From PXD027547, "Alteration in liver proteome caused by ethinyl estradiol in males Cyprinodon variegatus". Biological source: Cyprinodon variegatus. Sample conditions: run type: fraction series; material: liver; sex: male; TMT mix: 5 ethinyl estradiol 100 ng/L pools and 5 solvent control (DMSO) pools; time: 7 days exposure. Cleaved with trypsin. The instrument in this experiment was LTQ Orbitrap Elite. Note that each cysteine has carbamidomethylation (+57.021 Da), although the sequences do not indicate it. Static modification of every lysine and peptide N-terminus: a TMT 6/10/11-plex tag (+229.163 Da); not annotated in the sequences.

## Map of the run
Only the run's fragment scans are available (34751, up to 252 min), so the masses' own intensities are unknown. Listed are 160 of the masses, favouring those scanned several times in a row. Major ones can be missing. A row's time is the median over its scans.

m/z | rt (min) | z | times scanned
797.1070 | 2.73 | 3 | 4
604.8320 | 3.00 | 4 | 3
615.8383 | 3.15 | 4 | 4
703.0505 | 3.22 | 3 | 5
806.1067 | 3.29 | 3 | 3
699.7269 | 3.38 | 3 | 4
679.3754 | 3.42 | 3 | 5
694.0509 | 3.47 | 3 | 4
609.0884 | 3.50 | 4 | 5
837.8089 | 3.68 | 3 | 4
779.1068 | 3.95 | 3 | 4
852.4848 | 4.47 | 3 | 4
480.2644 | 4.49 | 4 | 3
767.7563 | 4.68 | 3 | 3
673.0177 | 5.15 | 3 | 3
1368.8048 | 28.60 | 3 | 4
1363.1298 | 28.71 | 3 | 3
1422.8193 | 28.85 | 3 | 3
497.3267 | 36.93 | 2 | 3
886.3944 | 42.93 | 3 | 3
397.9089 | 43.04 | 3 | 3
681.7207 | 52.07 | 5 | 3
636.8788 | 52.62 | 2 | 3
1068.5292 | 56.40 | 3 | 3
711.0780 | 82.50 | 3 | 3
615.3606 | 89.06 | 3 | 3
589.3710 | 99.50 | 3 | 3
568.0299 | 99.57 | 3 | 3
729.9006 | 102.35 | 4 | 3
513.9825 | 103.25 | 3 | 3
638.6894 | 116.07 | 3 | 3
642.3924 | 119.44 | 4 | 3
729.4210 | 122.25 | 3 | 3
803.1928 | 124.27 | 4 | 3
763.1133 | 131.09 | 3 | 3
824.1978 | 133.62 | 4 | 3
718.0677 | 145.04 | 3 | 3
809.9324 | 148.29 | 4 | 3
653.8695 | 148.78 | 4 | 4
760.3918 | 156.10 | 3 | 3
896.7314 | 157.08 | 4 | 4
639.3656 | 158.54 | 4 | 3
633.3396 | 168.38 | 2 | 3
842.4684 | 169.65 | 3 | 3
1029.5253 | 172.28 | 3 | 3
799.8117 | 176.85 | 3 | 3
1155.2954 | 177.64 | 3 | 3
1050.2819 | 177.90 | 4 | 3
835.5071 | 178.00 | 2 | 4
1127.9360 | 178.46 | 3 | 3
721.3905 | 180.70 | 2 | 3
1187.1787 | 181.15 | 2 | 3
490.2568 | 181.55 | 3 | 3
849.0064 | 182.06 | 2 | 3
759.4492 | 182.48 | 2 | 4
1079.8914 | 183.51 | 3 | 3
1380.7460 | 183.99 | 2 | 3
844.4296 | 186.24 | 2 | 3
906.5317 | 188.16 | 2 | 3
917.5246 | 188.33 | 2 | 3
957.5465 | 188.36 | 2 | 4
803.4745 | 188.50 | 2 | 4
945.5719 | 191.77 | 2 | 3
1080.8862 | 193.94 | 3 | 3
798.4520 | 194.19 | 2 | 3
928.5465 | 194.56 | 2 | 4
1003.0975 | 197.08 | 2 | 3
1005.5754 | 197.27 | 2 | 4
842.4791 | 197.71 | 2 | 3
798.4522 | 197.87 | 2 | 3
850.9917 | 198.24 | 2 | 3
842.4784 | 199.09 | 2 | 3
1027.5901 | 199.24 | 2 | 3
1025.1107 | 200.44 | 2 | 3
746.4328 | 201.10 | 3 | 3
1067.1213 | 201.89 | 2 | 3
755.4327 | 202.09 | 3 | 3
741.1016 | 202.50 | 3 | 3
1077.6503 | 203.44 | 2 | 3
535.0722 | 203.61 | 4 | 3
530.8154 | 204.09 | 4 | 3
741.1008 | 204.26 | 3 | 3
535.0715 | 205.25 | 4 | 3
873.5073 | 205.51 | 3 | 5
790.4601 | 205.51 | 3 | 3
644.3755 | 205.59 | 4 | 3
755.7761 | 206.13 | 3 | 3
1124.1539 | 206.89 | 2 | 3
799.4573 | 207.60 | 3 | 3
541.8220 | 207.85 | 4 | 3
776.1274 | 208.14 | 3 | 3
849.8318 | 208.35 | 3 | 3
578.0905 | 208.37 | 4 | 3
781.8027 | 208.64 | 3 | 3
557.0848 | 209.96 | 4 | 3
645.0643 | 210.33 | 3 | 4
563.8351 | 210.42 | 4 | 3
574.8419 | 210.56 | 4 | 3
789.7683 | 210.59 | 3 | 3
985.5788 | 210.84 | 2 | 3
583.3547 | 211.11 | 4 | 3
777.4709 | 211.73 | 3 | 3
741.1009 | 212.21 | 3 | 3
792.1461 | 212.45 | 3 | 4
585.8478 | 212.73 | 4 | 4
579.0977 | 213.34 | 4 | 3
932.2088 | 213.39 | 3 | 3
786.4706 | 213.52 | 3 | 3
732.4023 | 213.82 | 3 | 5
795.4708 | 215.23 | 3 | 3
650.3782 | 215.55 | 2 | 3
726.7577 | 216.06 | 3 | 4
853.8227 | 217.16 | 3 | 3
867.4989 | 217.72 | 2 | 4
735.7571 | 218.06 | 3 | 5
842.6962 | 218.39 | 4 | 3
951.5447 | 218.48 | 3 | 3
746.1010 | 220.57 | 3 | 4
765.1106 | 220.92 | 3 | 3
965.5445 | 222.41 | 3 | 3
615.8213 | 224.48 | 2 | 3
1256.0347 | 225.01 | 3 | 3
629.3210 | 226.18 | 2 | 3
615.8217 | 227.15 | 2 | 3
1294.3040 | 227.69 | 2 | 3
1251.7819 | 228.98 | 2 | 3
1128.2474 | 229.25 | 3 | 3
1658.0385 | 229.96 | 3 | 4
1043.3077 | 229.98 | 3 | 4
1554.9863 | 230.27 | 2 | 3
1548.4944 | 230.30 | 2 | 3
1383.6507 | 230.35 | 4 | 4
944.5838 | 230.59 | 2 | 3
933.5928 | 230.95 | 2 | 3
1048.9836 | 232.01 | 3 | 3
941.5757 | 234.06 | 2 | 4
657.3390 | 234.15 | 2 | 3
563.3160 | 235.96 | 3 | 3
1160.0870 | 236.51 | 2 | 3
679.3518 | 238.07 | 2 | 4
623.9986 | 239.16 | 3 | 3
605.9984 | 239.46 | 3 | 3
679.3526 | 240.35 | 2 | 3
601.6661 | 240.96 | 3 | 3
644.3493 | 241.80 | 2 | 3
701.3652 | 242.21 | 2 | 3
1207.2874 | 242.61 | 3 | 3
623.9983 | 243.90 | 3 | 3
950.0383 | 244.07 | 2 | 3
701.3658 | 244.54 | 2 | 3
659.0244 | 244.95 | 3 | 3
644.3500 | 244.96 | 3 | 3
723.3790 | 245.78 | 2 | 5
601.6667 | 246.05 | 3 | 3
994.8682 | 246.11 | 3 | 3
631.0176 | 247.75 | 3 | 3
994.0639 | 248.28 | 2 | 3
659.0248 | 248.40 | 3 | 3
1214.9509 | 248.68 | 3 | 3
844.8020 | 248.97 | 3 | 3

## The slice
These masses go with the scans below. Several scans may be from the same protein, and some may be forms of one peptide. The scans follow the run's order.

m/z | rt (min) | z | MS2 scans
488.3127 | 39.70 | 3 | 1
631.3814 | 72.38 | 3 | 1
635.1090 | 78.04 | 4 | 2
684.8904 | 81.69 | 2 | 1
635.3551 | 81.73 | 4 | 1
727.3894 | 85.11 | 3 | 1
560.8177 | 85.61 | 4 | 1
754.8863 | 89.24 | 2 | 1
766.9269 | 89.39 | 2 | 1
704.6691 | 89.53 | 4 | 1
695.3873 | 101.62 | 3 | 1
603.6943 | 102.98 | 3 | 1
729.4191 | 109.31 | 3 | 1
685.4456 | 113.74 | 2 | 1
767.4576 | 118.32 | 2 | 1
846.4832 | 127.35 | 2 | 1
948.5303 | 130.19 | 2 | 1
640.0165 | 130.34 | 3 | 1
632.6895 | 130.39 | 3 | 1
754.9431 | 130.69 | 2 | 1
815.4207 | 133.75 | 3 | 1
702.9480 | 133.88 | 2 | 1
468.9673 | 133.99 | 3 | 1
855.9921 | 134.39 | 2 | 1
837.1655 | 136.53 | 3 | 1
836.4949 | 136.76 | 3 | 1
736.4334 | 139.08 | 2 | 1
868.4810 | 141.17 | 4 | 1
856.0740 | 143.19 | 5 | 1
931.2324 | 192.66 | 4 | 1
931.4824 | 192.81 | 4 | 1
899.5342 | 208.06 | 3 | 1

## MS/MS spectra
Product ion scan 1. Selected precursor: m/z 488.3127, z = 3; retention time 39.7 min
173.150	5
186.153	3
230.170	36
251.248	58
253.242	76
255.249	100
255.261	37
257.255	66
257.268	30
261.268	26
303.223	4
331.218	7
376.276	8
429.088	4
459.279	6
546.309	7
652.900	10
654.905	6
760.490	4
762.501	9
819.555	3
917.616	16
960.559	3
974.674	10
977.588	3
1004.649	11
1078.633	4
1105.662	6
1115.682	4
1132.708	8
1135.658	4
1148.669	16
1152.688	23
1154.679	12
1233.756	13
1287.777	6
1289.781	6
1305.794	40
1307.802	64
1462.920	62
Assignment: TQSPSKK
Probability: 90%
Fragment annotation: y1 (376.276), y4 (917.616), y5 (1004.649), y6 (1132.708), b1 (331.218), b2 (459.279), b3 (546.309), y6-17 (1115.682), a1 (303.223), p (1462.920), cleaved tag (230.170)

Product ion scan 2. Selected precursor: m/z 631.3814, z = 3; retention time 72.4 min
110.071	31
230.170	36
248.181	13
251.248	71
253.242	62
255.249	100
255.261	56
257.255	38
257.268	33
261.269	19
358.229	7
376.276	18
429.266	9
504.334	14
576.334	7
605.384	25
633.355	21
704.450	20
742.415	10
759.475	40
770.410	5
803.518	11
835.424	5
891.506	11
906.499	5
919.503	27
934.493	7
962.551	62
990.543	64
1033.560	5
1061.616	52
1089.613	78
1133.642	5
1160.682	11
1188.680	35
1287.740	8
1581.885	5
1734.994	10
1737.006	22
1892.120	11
Assignment: GKDCAVVVTQK
Probability: 99%
Fragment annotation: y1 (376.276), y2 (504.334), y3 (605.384), y4 (704.450), y5 (803.518), b3 (759.475), b4 (919.503), b5 (990.543), b6 (1089.613), b7 (1188.680), b8 (1287.740), a4 (891.506), a5 (962.551), a6 (1061.616), a7 (1160.682), p (1892.120), cleaved tag (230.170)

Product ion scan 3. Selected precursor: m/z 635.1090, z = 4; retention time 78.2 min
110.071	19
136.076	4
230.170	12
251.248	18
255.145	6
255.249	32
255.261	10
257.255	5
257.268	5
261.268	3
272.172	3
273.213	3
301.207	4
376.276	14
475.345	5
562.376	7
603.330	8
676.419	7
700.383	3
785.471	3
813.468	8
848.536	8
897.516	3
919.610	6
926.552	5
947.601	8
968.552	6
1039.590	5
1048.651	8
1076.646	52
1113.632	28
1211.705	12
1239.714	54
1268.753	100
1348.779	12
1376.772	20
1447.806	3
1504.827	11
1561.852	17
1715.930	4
Assignment: KFNVEYHAGGATQNSVK
Probability: 99%
Fragment annotation: y1 (376.276), y2 (475.345), y3 (562.376), y4 (676.419), b3 (848.536), b4 (947.601), b5 (1076.646), b6 (1239.714), b7 (1376.772), b8 (1447.806), b9 (1504.827), b10 (1561.852), b12-18 (1715.930), a4 (919.610), a5 (1048.651), a7 (1348.779), H immonium (110.071), Y immonium (136.076), cleaved tag (230.170)

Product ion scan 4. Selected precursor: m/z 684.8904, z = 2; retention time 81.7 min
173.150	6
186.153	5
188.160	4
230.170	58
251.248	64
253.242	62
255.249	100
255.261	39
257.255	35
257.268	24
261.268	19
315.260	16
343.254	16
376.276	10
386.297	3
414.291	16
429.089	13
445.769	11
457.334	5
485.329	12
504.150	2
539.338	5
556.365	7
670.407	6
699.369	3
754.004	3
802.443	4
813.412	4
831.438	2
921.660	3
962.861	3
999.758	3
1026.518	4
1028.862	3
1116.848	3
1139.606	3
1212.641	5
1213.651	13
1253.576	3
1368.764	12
Assignment: LAAANCYK
Probability: 99%
Fragment annotation: y1 (376.276), y2 (539.338), y3 (699.369), y4 (813.412), y7 (1026.518), b1 (343.254), b2 (414.291), b3 (485.329), b4 (556.365), b5 (670.407), a1 (315.260), a2 (386.297), a3 (457.334), p (1368.764), cleaved tag (230.170)

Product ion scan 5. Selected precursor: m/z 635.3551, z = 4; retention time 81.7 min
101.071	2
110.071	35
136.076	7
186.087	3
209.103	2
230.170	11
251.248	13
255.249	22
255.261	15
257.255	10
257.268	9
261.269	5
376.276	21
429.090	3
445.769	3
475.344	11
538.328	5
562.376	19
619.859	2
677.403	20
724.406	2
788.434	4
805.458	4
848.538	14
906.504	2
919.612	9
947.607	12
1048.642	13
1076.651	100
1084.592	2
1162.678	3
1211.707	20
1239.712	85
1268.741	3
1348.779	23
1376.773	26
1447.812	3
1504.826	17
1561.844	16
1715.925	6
Against scan 3, this peptide measures about 0.98 Da heavier. Recurring here: that scan's b6, b7, b8, b9, b10, y1, y2 and y3. Moved by the same mass: scan 3's y4 to 677.403.
Assignment: KFNVEYHAGGATQN(+0.98)SVK
Probability: 99%
Fragment annotation: y1 (376.276), y2 (475.344), y3 (562.376), y4 (677.403), y5 (805.458), y6 (906.504), b3 (848.538), b4 (947.607), b5 (1076.651), b6 (1239.712), b7 (1376.773), b8 (1447.812), b8^2 (724.406), b9 (1504.826), b10 (1561.844), y5-17 (788.434), b12-18 (1715.925), a4 (919.612), a7 (1348.779), int AGG (186.087), int HA (209.103), Q immonium (101.071), H immonium (110.071), Y immonium (136.076), cleaved tag (230.170)

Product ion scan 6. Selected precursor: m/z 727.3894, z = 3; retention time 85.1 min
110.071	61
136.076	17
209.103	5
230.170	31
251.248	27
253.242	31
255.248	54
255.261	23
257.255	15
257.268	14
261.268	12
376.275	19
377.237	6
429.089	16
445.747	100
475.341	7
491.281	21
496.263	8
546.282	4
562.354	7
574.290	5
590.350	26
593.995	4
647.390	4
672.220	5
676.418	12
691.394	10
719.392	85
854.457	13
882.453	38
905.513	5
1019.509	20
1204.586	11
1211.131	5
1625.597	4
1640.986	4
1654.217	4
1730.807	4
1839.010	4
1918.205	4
Compared with scan 3, this peptide measures about 357.26 Da lighter. The peaks in common include that scan's y1, y2 and y4. Moved by the same mass: that scan's b3 to 491.281 (b2 here), b4 to 590.350 (b3 here), b5 to 719.392 (b4 here), b6 to 882.453 (b5 here), b7 to 1019.509 (b6 here).
Assignment: FNVEYHAGGATQNSVK
Probability: 99%
Fragment annotation: y1 (376.275), y2 (475.341), y4 (676.418), y6 (905.513), b1 (377.237), b2 (491.281), b3 (590.350), b4 (719.392), b5 (882.453), b6 (1019.509), b8^2 (574.290), b9 (1204.586), a3 (562.354), a4 (691.394), a5 (854.457), int HA (209.103), H immonium (110.071), Y immonium (136.076), cleaved tag (230.170)

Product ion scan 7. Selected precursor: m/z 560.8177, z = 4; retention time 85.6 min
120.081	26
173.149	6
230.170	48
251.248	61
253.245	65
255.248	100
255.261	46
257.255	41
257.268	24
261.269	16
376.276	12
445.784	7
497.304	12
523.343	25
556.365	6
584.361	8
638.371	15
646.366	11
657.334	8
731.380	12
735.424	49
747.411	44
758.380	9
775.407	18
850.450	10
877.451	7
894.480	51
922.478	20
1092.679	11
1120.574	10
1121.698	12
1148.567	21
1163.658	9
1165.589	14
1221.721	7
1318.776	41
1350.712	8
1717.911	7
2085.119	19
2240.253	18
Assignment: RAGCTFPEKPDFK
Probability: 99%
Fragment annotation: y1 (376.276), y2 (523.343), y3 (638.371), y4 (735.424), y5 (1092.679), y6 (1221.721), y7 (1318.776), b5 (775.407), b6 (922.478), b8 (1148.567), b11 (1717.911), b3-17 (497.304), b4-17 (657.334), b5-17 (758.380), b11-18^2 (850.450), a5 (747.411), a6 (894.480), a8 (1120.574), p (2240.253), int PEK (584.361), F immonium (120.081), cleaved tag (230.170)

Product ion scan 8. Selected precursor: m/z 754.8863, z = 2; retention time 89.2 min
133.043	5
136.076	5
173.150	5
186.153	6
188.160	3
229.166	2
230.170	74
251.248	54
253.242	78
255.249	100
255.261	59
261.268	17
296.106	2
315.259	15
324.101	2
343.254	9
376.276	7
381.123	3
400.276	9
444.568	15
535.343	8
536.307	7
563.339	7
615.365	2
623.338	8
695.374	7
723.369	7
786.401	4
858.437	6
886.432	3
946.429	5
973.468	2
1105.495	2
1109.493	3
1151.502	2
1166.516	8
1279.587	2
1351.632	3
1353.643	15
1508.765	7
Assignment: IGYCYSCK
Probability: 99%
Fragment annotation: y1 (376.276), y2 (536.307), y3 (623.338), y4 (786.401), y5 (946.429), y6 (1109.493), y7 (1166.516), b1 (343.254), b2 (400.276), b3 (563.339), b4 (723.369), b5 (886.432), b6 (973.468), a1 (315.259), a3 (535.343), a4 (695.374), a5 (858.437), p (1508.765), C(cam) immonium (133.043), Y immonium (136.076), cleaved tag (230.170)

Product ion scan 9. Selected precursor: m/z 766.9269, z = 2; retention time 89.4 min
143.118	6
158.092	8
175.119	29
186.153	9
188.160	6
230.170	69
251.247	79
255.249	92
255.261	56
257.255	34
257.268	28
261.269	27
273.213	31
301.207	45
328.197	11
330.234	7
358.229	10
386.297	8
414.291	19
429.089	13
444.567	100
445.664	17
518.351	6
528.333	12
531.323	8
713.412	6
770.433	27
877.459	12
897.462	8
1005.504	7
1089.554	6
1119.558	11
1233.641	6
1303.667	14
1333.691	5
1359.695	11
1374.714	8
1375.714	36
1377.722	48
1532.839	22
Assignment: AINQGGMTSVGIR
Probability: 99%
Fragment annotation: y1 (175.119), y5 (531.323), y9 (877.459), y10 (1005.504), y11 (1119.558), b1 (301.207), b2 (414.291), b3 (528.333), b5 (713.412), b6 (770.433), b9 (1089.554), y1-17 (158.092), y3-17 (328.197), a1 (273.213), a2 (386.297), p (1532.839), cleaved tag (230.170)

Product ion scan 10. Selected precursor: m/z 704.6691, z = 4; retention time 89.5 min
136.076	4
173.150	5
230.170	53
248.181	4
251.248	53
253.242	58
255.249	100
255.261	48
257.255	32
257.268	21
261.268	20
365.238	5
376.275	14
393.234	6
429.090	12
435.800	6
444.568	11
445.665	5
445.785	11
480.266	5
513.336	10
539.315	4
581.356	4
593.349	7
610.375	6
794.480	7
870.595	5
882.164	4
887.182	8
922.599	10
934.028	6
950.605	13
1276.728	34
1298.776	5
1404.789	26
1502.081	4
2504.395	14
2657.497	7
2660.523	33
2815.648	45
Assignment: YSLKPNDQILAEDKHK
Probability: 99%
Fragment annotation: y1 (376.275), y2 (513.336), y3 (870.595), y3^2 (435.800), y7 (1298.776), b1 (393.234), b2 (480.266), b3 (593.349), b4 (950.605), b6^2 (581.356), b7 (1276.728), b8 (1404.789), a1 (365.238), p (2815.648), Y immonium (136.076), cleaved tag (230.170)

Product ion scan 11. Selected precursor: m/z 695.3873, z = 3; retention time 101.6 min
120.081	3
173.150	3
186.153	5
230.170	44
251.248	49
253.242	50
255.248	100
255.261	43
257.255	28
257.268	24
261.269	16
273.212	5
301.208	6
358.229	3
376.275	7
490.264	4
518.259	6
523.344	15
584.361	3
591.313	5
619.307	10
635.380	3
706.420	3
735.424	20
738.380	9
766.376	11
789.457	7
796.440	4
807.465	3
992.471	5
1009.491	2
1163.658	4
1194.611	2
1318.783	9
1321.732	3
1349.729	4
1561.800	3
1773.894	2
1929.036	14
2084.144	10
Against scan 7, the neutral mass is about 156.10 Da lighter. The peaks in common include that scan's y1, y2, y4 and y7. Shifted by that mass: that scan's b5 to 619.307 (b4 here), b6 to 766.376 (b5 here), b8 to 992.471 (b7 here), b11 to 1561.800 (b10 here).
Assignment: AGCTFPEKPDFK
Probability: 99%
Fragment annotation: y1 (376.275), y2 (523.344), y4 (735.424), y7 (1318.783), b1 (301.208), b2 (358.229), b3 (518.259), b4 (619.307), b5 (766.376), b7 (992.471), b8 (1349.729), b10 (1561.800), a1 (273.212), a3 (490.264), a4 (591.313), a5 (738.380), a8 (1321.732), p (2084.144), int PEK (584.361), int PEKPD (796.440), F immonium (120.081), cleaved tag (230.170)

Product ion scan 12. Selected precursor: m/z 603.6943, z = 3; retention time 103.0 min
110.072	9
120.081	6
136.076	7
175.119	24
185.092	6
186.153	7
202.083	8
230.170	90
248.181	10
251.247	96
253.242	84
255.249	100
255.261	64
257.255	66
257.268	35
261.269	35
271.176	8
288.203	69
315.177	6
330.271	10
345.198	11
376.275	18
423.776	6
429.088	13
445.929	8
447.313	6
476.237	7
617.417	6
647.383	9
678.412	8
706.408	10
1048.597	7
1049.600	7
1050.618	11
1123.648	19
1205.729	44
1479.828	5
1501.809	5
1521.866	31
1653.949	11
Assignment: TASKYNLGLDLR
Probability: 90%
Fragment annotation: y1 (175.119), y2 (288.203), b4^2 (423.776), b6 (1123.648), b8^2 (647.383), b10 (1521.866), y2-17 (271.176), Y immonium (136.076), cleaved tag (230.170)

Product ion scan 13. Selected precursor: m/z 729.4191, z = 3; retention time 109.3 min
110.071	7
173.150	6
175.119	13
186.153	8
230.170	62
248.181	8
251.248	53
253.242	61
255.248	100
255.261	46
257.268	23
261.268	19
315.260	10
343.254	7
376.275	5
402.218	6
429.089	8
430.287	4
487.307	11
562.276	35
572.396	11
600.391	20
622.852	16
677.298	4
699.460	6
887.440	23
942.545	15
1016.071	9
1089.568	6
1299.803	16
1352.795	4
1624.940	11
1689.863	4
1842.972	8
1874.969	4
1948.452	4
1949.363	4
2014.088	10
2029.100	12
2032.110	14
Assignment: LSGLVQDKPLDQCVR
Probability: 99%
Fragment annotation: y1 (175.119), y4 (562.276), y5 (677.298), y7 (887.440), y8^2 (622.852), b1 (343.254), b2 (430.287), b3 (487.307), b4 (600.391), b5 (699.460), b7 (942.545), b8 (1299.803), a1 (315.260), a4 (572.396), cleaved tag (230.170)

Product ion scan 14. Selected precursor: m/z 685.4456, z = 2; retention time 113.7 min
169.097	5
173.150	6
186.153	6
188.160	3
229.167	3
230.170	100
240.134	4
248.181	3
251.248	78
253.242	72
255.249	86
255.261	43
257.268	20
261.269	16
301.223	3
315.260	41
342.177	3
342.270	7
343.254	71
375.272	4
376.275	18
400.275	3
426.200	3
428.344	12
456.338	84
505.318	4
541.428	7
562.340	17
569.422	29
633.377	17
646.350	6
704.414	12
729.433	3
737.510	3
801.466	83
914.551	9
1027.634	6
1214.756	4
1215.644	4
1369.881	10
Assignment: ILIPAAGEK
Probability: 99%
Fragment annotation: y1 (376.275), y2 (505.318), y3 (562.340), y4 (633.377), y5 (704.414), y6 (801.466), y7 (914.551), y8 (1027.634), b1 (343.254), b2 (456.338), b3 (569.422), b5 (737.510), a1 (315.260), a2 (428.344), a3 (541.428), p (1369.881), int PA (169.097), int PAA (240.134), int PAAGE (426.200), cleaved tag (230.170)

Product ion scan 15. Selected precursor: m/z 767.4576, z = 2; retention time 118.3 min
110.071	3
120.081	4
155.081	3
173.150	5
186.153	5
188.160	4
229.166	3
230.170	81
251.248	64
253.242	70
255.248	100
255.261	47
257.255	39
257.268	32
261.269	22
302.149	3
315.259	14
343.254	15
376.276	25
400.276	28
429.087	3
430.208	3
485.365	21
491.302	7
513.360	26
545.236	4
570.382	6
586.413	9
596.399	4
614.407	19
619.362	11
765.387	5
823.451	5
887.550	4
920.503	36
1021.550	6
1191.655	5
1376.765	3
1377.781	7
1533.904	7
Assignment: LGLTPGFQDK
Probability: 99%
Fragment annotation: y1 (376.276), y2 (491.302), y3 (619.362), y5 (823.451), y6 (920.503), y7 (1021.550), y9 (1191.655), b1 (343.254), b2 (400.276), b3 (513.360), b4 (614.407), b4-18 (596.399), a1 (315.259), a3 (485.365), a4 (586.413), p (1533.904), int PGF (302.149), int PGFQ (430.208), int PGFQD (545.236), F immonium (120.081), cleaved tag (230.170)

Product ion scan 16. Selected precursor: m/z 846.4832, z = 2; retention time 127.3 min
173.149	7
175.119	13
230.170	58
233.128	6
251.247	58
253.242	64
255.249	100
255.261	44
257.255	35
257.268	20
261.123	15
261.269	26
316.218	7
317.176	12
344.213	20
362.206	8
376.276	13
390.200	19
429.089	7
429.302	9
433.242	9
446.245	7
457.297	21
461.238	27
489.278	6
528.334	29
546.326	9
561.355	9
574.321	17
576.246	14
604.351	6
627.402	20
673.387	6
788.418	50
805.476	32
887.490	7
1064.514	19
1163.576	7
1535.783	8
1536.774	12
Assignment: CAIVDVPFGGAK
Probability: 99%
Fragment annotation: y1 (376.276), y4 (561.355), y6 (805.476), b1 (390.200), b2 (461.238), b3 (574.321), b4 (673.387), b5 (788.418), b6 (887.490), y2-18 (429.302), a1 (362.206), a2 (433.242), a3 (546.326), cleaved tag (230.170)
Probably co-isolated: NLAVPYWEVSQR (2+, m/z 845.96): y1 (175.119), b2 (457.297), y4 (489.278), b3 (528.334), b4 (627.402), y8 (1064.514), y9 (1163.576)

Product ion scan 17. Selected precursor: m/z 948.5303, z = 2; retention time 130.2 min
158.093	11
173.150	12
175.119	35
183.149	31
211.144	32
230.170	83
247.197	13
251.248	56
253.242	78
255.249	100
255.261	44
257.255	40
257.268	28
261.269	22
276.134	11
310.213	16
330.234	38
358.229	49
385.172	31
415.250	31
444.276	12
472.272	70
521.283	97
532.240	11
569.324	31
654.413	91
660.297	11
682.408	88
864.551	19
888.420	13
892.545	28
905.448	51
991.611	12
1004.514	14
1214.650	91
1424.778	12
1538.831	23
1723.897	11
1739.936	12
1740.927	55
Assignment: QGGPIPIVPTADFQAR
Probability: 99%
Fragment annotation: y1 (175.119), y4 (521.283), y8 (905.448), y9 (1004.514), y11 (1214.650), y13 (1424.778), y15 (1538.831), b1 (358.229), b2 (415.250), b3 (472.272), b4 (569.324), b5 (682.408), b7 (892.545), b8 (991.611), y1-17 (158.093), y8-17 (888.420), a1 (330.234), a3 (444.276), a5 (654.413), a7 (864.551), int PI-28 (183.149), int PI (211.144), int FQ (276.134), int PIV (310.213), int PTAD (385.172), int PTADF (532.240), int PTADFQ (660.297), cleaved tag (230.170)

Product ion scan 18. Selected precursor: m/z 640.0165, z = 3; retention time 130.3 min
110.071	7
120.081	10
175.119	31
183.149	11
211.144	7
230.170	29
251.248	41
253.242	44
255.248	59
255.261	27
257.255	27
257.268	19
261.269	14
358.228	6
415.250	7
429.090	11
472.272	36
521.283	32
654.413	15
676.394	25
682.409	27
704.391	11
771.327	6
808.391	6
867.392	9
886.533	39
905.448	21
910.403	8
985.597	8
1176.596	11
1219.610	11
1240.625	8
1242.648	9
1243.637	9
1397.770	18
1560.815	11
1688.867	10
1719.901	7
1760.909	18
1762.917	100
Assignment: not identified

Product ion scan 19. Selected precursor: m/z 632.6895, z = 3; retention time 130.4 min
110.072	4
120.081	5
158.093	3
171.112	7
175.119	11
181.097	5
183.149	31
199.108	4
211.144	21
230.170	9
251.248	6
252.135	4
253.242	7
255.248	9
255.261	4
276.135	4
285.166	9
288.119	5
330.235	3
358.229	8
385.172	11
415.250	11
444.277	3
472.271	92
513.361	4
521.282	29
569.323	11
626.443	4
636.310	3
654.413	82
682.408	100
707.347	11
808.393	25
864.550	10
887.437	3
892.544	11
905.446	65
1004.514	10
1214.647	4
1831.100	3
Same neutral mass as scan 17, at another charge and at about the same time. Recurring here: that scan's b4, b5, b7, y1, y4, y8, y9 and y11.
Assignment: QGGPIPIVPTADFQAR
Probability: 99%
Fragment annotation: y1 (175.119), y4 (521.282), y5 (636.310), y6 (707.347), y7 (808.393), y8 (905.446), y9 (1004.514), y11 (1214.647), b1 (358.229), b2 (415.250), b3 (472.271), b4 (569.323), b5 (682.408), b7 (892.544), y1-17 (158.093), y8-18 (887.437), a1 (330.235), a3 (444.277), a5 (654.413), a7 (864.550), int PT-28 (171.112), int PT-18 (181.097), int PI-28 (183.149), int PT (199.108), int PI (211.144), int FQ (276.135), int TAD (288.119), int PTAD (385.172), F immonium (120.081), cleaved tag (230.170)

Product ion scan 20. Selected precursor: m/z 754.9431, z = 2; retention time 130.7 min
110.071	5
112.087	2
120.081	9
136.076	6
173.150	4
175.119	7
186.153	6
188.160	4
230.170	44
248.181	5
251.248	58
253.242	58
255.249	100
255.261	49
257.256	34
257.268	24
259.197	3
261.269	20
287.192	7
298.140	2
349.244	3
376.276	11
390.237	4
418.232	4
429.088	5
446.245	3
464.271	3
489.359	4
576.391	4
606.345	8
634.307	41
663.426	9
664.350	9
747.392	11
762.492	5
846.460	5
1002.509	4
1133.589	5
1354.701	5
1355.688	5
Assignment: GMTDIVSSLK
Probability: 99%
Fragment annotation: y1 (376.276), y2 (489.359), y3 (576.391), y4 (663.426), y5 (762.492), b1 (287.192), b2 (418.232), b4 (634.307), b5 (747.392), b6 (846.460), b8-18 (1002.509), a1 (259.197), a2 (390.237), cleaved tag (230.170)

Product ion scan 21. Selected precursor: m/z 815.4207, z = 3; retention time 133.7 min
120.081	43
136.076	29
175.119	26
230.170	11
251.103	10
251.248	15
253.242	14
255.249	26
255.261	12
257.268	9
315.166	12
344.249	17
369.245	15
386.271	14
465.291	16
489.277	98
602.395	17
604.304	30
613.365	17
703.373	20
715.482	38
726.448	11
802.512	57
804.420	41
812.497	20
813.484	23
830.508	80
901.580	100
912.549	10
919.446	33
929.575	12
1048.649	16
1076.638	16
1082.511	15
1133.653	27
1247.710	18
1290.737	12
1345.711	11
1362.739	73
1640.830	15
Assignment: RPFLSVFGNDYDTVDGTGVR
Probability: 99%
Fragment annotation: y1 (175.119), y5 (489.277), y6 (604.304), y7 (703.373), y8 (804.420), y9 (919.446), y10 (1082.511), b1 (386.271), b5 (830.508), b6 (929.575), b6^2 (465.291), b7 (1076.638), b9 (1247.710), b10 (1362.739), b12 (1640.830), b3-17 (613.365), b4-17 (726.448), b5-18 (812.497), b5-17 (813.484), b6-17 (912.549), b10-17 (1345.711), a3 (602.395), a5 (802.512), a6 (901.580), a7 (1048.649), int GTGV (315.166), F immonium (120.081), Y immonium (136.076), cleaved tag (230.170)

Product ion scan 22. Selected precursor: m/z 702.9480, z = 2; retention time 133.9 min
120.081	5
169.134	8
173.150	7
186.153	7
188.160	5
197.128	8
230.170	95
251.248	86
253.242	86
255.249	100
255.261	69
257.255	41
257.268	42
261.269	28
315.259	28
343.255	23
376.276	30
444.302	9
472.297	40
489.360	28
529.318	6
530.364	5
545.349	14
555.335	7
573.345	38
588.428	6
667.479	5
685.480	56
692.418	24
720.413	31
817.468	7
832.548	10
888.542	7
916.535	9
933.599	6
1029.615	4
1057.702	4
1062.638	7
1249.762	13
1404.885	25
Assignment: IETFPVLK
Probability: 99%
Fragment annotation: y1 (376.276), y2 (489.360), y3 (588.428), y4 (685.480), y5 (832.548), y6 (933.599), y7 (1062.638), b1 (343.255), b2 (472.297), b3 (573.345), b4 (720.413), b5 (817.468), b6 (916.535), b7 (1029.615), b3-18 (555.335), a1 (315.259), a2 (444.302), a3 (545.349), a4 (692.418), a6 (888.542), p (1404.885), F immonium (120.081), cleaved tag (230.170)

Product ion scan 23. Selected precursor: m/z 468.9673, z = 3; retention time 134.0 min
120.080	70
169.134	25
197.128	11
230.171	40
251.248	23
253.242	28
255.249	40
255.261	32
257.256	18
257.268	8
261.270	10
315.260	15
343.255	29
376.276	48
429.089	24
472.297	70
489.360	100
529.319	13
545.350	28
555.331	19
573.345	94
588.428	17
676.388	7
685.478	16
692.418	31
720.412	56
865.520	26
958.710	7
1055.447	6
The same neutral mass as scan 22, in a different charge state and at about the same time. Recurring here: that scan's b1, b2, b3, b4, y1, y2, y3 and y4.
Assignment: IETFPVLK
Probability: 99%
Fragment annotation: y1 (376.276), y2 (489.360), y3 (588.428), y4 (685.478), b1 (343.255), b2 (472.297), b3 (573.345), b4 (720.412), b3-18 (555.331), a1 (315.260), a3 (545.350), a4 (692.418), int PV-28 (169.134), int PV (197.128), F immonium (120.080), cleaved tag (230.171)

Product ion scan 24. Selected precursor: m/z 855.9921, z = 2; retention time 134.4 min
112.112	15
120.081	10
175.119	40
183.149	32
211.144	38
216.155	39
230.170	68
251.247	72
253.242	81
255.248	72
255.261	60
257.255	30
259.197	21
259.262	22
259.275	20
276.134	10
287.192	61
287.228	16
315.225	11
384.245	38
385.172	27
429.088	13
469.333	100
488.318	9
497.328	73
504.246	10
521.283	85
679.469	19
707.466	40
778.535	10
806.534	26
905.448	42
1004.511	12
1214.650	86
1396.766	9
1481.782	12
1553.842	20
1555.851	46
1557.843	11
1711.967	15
Relative to scan 17, the neutral mass is about 185.08 Da lighter. Shared peaks include scan 17's y1, y4, y8, y9 and y11. Shifted by that mass: scan 17's b3 to 287.192 (b1 here), b4 to 384.245 (b2 here), b5 to 497.328 (b3 here), b7 to 707.466 (b5 here), b8 to 806.534 (b6 here).
Assignment: GPIPIVPTADFQAR
Probability: 99%
Fragment annotation: y1 (175.119), y4 (521.283), y8 (905.448), y9 (1004.511), y11 (1214.650), b1 (287.192), b2 (384.245), b3 (497.328), b5 (707.466), b6 (806.534), a1 (259.197), a3 (469.333), a5 (679.469), a6 (778.535), int PI-28 (183.149), int PI (211.144), int FQ (276.134), int PTAD (385.172), F immonium (120.081), cleaved tag (230.170)

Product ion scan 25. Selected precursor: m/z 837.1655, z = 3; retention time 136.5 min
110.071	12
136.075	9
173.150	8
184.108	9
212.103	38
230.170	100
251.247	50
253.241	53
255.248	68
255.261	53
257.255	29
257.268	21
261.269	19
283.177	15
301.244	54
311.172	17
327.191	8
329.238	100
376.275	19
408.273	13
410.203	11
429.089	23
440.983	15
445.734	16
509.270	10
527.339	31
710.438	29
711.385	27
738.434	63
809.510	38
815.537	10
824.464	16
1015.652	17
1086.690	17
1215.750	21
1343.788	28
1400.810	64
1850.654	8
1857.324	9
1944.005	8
Assignment: LKDLSAQEGLVAIGYDK via the M+2 peak
Probability: 99%
Fragment annotation: y1 (376.275), y4 (711.385), y5 (824.464), b3 (815.537), b3^2 (408.273), b5 (1015.652), b6 (1086.690), b8 (1343.788), b9 (1400.810), Y immonium (136.075), cleaved tag (230.170)

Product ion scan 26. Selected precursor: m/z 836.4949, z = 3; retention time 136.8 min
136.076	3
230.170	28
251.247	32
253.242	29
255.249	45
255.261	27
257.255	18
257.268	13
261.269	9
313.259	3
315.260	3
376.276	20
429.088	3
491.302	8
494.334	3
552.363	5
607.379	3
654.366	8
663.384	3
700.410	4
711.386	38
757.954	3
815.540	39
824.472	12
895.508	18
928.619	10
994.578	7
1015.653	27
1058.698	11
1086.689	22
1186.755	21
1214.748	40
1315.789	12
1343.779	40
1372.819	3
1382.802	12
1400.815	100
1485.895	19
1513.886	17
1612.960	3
Assignment: LKDLSAQEGLVAIGYDK
Probability: 99%
Fragment annotation: y1 (376.276), y2 (491.302), y3 (654.366), y4 (711.386), y5 (824.472), y6 (895.508), y7 (994.578), b3 (815.540), b4 (928.619), b5 (1015.653), b6 (1086.689), b7 (1214.748), b8 (1343.779), b9 (1400.815), b10 (1513.886), b11 (1612.960), b9-18 (1382.802), a1 (315.260), a6 (1058.698), a7 (1186.755), a8 (1315.789), a9 (1372.819), a10 (1485.895), Y immonium (136.076), cleaved tag (230.170)

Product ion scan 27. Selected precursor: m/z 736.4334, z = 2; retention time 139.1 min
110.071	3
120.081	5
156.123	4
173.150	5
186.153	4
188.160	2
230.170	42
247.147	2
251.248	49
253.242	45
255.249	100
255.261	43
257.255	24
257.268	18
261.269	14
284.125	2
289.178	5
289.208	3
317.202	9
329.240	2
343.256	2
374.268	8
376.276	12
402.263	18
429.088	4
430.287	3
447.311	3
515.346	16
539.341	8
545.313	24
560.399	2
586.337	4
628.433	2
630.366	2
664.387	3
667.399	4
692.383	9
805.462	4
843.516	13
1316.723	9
Assignment: SLDFLQYK
Probability: 99%
Fragment annotation: y1 (376.276), y2 (539.341), y3 (667.399), b1 (317.202), b2 (430.287), b3 (545.313), b4 (692.383), b5 (805.462), a1 (289.208), a4 (664.387), F immonium (120.081), cleaved tag (230.170)

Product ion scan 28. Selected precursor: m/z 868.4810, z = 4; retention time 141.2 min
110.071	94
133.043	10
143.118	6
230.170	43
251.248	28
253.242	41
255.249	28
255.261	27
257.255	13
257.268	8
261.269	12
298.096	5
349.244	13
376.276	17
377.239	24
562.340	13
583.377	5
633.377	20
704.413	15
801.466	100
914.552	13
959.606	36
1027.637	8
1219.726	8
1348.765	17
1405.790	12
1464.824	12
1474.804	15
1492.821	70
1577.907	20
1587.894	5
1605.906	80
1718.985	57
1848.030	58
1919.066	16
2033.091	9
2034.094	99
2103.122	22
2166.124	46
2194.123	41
Against scan 14, this peptide measures about 2101.02 Da heavier. Recurring here: that scan's y1, y3, y4, y5, y6, y7 and y8.
Assignment: FPGAKPYEGSILEADCHILIPAAGEK
Probability: 99%
Fragment annotation: y1 (376.276), y3 (562.340), y4 (633.377), y5 (704.413), y6 (801.466), y7 (914.552), y8 (1027.637), b1 (377.239), b5 (959.606), b7 (1219.726), b8 (1348.765), b9 (1405.790), b10 (1492.821), b11 (1605.906), b12 (1718.985), b13 (1848.030), b14 (1919.066), b15 (2034.094), b16 (2194.123), b10-18 (1474.804), b11-18 (1587.894), a1 (349.244), a10 (1464.824), a11 (1577.907), a16 (2166.124), int CH (298.096), int PGAK (583.377), H immonium (110.071), C(cam) immonium (133.043), cleaved tag (230.170)

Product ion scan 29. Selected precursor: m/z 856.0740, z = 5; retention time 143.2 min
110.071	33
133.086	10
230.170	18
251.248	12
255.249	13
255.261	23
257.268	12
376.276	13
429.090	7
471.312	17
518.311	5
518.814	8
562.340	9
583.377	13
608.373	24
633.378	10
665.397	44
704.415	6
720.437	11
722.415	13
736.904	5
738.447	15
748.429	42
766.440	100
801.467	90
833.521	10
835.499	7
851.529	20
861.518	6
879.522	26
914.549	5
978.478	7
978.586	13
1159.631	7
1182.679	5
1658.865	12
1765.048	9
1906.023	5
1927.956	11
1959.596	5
Against scan 28, this peptide measures about 805.44 Da heavier. Shared peaks include that scan's y1, y3, y4, y5, y6 and y7. Shifted by that mass: that scan's b1 to 1182.679 (b9 here), b5 to 1765.048 (b13 here).
Assignment: LQHGTIVGFPGAKPYEGSILEADCHILIPAAGEK
Probability: 90%
Fragment annotation: y1 (376.276), y3 (562.340), y4 (633.378), y5 (704.415), y6 (801.467), y7 (914.549), b2 (471.312), b3 (608.373), b4 (665.397), b5 (766.440), b6 (879.522), b7 (978.586), b8^2 (518.311), b9 (1182.679), b13 (1765.048), b5-18 (748.429), b6-18 (861.518), a5 (738.447), a6 (851.529), int PGAK (583.377), H immonium (110.071), cleaved tag (230.170)

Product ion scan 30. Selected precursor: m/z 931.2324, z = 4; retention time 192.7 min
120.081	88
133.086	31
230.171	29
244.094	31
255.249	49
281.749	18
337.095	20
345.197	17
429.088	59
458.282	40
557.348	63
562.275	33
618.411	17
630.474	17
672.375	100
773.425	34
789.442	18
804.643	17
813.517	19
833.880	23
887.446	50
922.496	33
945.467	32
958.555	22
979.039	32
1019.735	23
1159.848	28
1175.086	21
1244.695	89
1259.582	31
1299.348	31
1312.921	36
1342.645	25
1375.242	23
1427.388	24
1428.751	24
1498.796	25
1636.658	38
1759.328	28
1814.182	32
Assignment: DIVDTNGAGDAFVGGFLSGLVQDKPLDQCVR
Probability: 90%
Fragment annotation: y4 (562.275), y7 (887.446), y8 (1244.695), y14^2 (922.496), y15^2 (979.039), b1 (345.197), b2 (458.282), b3 (557.348), b4 (672.375), b5 (773.425), int QD (244.094), F immonium (120.081), cleaved tag (230.171)

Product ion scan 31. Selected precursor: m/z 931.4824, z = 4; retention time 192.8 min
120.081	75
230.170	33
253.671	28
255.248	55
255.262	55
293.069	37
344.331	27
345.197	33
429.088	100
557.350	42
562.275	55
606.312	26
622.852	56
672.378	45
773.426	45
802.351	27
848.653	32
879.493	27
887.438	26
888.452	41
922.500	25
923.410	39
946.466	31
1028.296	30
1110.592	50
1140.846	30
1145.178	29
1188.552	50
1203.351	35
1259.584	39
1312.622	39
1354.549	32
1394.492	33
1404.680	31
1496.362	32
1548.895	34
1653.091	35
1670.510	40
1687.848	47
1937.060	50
Against scan 30, this peptide measures about 1.00 Da heavier. Recurring here: that scan's b1, b3, b4, b5, y4, y7 and y14^2.
Assignment: DIVDTN(+0.98)GAGDAFVGGFLSGLVQDKPLDQCVR
Probability: 90%
Fragment annotation: y4 (562.275), y7 (887.438), y8^2 (622.852), y14^2 (922.500), b1 (345.197), b3 (557.350), b4 (672.378), b5 (773.426), b6 (888.452), b10 (1188.552), b11 (1259.584), F immonium (120.081), cleaved tag (230.170)

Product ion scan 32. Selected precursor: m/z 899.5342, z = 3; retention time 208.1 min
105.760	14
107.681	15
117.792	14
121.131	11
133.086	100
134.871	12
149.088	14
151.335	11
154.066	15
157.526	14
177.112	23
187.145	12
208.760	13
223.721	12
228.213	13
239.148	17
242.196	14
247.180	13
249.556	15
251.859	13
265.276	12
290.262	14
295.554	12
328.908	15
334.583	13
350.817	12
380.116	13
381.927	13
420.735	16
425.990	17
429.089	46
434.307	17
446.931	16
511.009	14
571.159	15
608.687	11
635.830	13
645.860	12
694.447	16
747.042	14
Assignment: unidentified

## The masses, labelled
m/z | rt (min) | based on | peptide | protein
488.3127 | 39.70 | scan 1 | TQSPSKK | Adenosine kinase (A0A3Q2DBL2)
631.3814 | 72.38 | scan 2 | GKDCAVVVTQK | Proteasome subunit alpha type (A0A3Q2CV74)
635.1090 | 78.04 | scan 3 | KFNVEYHAGGATQNSVK | Adenosine kinase (A0A3Q2DBL2)
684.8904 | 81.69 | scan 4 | LAAANCYK | Adenosine kinase (A0A3Q2DBL2)
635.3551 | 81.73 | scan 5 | KFNVEYHAGGATQN(+0.98)SVK | Adenosine kinase (A0A3Q2DBL2)
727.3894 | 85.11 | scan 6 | FNVEYHAGGATQNSVK | Adenosine kinase (A0A3Q2DBL2)
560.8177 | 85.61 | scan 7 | RAGCTFPEKPDFK | Adenosine kinase (A0A3Q2DBL2)
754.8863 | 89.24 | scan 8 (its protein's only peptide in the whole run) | IGYCYSCK | Uncharacterized protein (A0A3Q2DT04) (rests on one peptide)
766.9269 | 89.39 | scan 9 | AINQGGMTSVGIR | a variant or close relative of Proteasome subunit alpha type (A0A3Q2CV74)
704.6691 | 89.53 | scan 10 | YSLKPNDQILAEDKHK | Adenosine kinase (A0A3Q2DBL2)
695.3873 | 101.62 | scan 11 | AGCTFPEKPDFK | Adenosine kinase (A0A3Q2DBL2)
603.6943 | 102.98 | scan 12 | TASKYNLGLDLR | Glutamate dehydrogenase (A0A3Q2DEG7)
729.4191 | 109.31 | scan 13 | LSGLVQDKPLDQCVR | Adenosine kinase (A0A3Q2DBL2)
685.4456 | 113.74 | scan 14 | ILIPAAGEK | Glutamate dehydrogenase (A0A3Q2DEG7)
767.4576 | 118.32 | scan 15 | LGLTPGFQDK | Glutamate dehydrogenase (A0A3Q2DEG7)
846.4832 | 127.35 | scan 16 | CAIVDVPFGGAK | a variant or close relative of Glutamate dehydrogenase (A0A3Q2DEG7)
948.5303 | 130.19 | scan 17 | QGGPIPIVPTADFQAR | Glutamate dehydrogenase (A0A3Q2DEG7)
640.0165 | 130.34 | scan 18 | not assigned | -
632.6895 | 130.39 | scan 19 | QGGPIPIVPTADFQAR | Glutamate dehydrogenase (A0A3Q2DEG7)
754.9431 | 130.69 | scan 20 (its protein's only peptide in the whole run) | GMTDIVSSLK | acyl-CoA (8-3)-desaturase (A0A3Q2CEN4) (rests on one peptide)
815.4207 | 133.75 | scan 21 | RPFLSVFGNDYDTVDGTGVR | UDP-glucose 4-epimerase (A0A3Q2FNY4)
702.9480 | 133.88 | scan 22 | IETFPVLK | Adenosine kinase (A0A3Q2DBL2)
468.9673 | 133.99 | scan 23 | IETFPVLK | Adenosine kinase (A0A3Q2DBL2)
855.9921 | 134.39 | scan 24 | GPIPIVPTADFQAR | Glutamate dehydrogenase (A0A3Q2DEG7)
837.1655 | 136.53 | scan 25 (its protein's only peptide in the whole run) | LKDLSAQEGLVAIGYDK via the M+2 peak | Acyl-CoA dehydrogenase family member 11-like (A0A3Q2CU91) (rests on one peptide)
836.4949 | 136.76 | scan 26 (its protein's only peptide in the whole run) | LKDLSAQEGLVAIGYDK | Acyl-CoA dehydrogenase family member 11-like (A0A3Q2CU91) (rests on one peptide)
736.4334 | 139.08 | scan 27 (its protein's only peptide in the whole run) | SLDFLQYK | N-acetylglucosamine-6-sulfatase (A0A3Q2FPE8) (rests on one peptide)
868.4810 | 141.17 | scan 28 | FPGAKPYEGSILEADCHILIPAAGEK | Glutamate dehydrogenase (A0A3Q2DEG7)
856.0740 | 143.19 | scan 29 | LQHGTIVGFPGAKPYEGSILEADCHILIPAAGEK | Glutamate dehydrogenase (A0A3Q2DEG7)
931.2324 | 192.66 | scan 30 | DIVDTNGAGDAFVGGFLSGLVQDKPLDQCVR | Adenosine kinase (A0A3Q2DBL2)
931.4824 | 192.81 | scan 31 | DIVDTN(+0.98)GAGDAFVGGFLSGLVQDKPLDQCVR | Adenosine kinase (A0A3Q2DBL2)
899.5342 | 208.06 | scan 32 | not assigned | -

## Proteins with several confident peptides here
- Scans 1, 3, 4, 5, 6, 7, 10, 11, 13, 22, 23, 30 and 31: 10 peptides of Adenosine kinase (A0A3Q2DBL2). These scans cover residues 19-25, 57-72, 81-97, 164-171, 305-312, 317-347 and 359-371 of its 371 residues.
- Scans 2 and 9: 2 peptides of Proteasome subunit alpha type (A0A3Q2CV74) or of its close relatives.
- Scans 12, 14, 15, 16, 17, 19, 24, 28 and 29: 8 peptides of Glutamate dehydrogenase (A0A3Q2DEG7) or of its close relatives.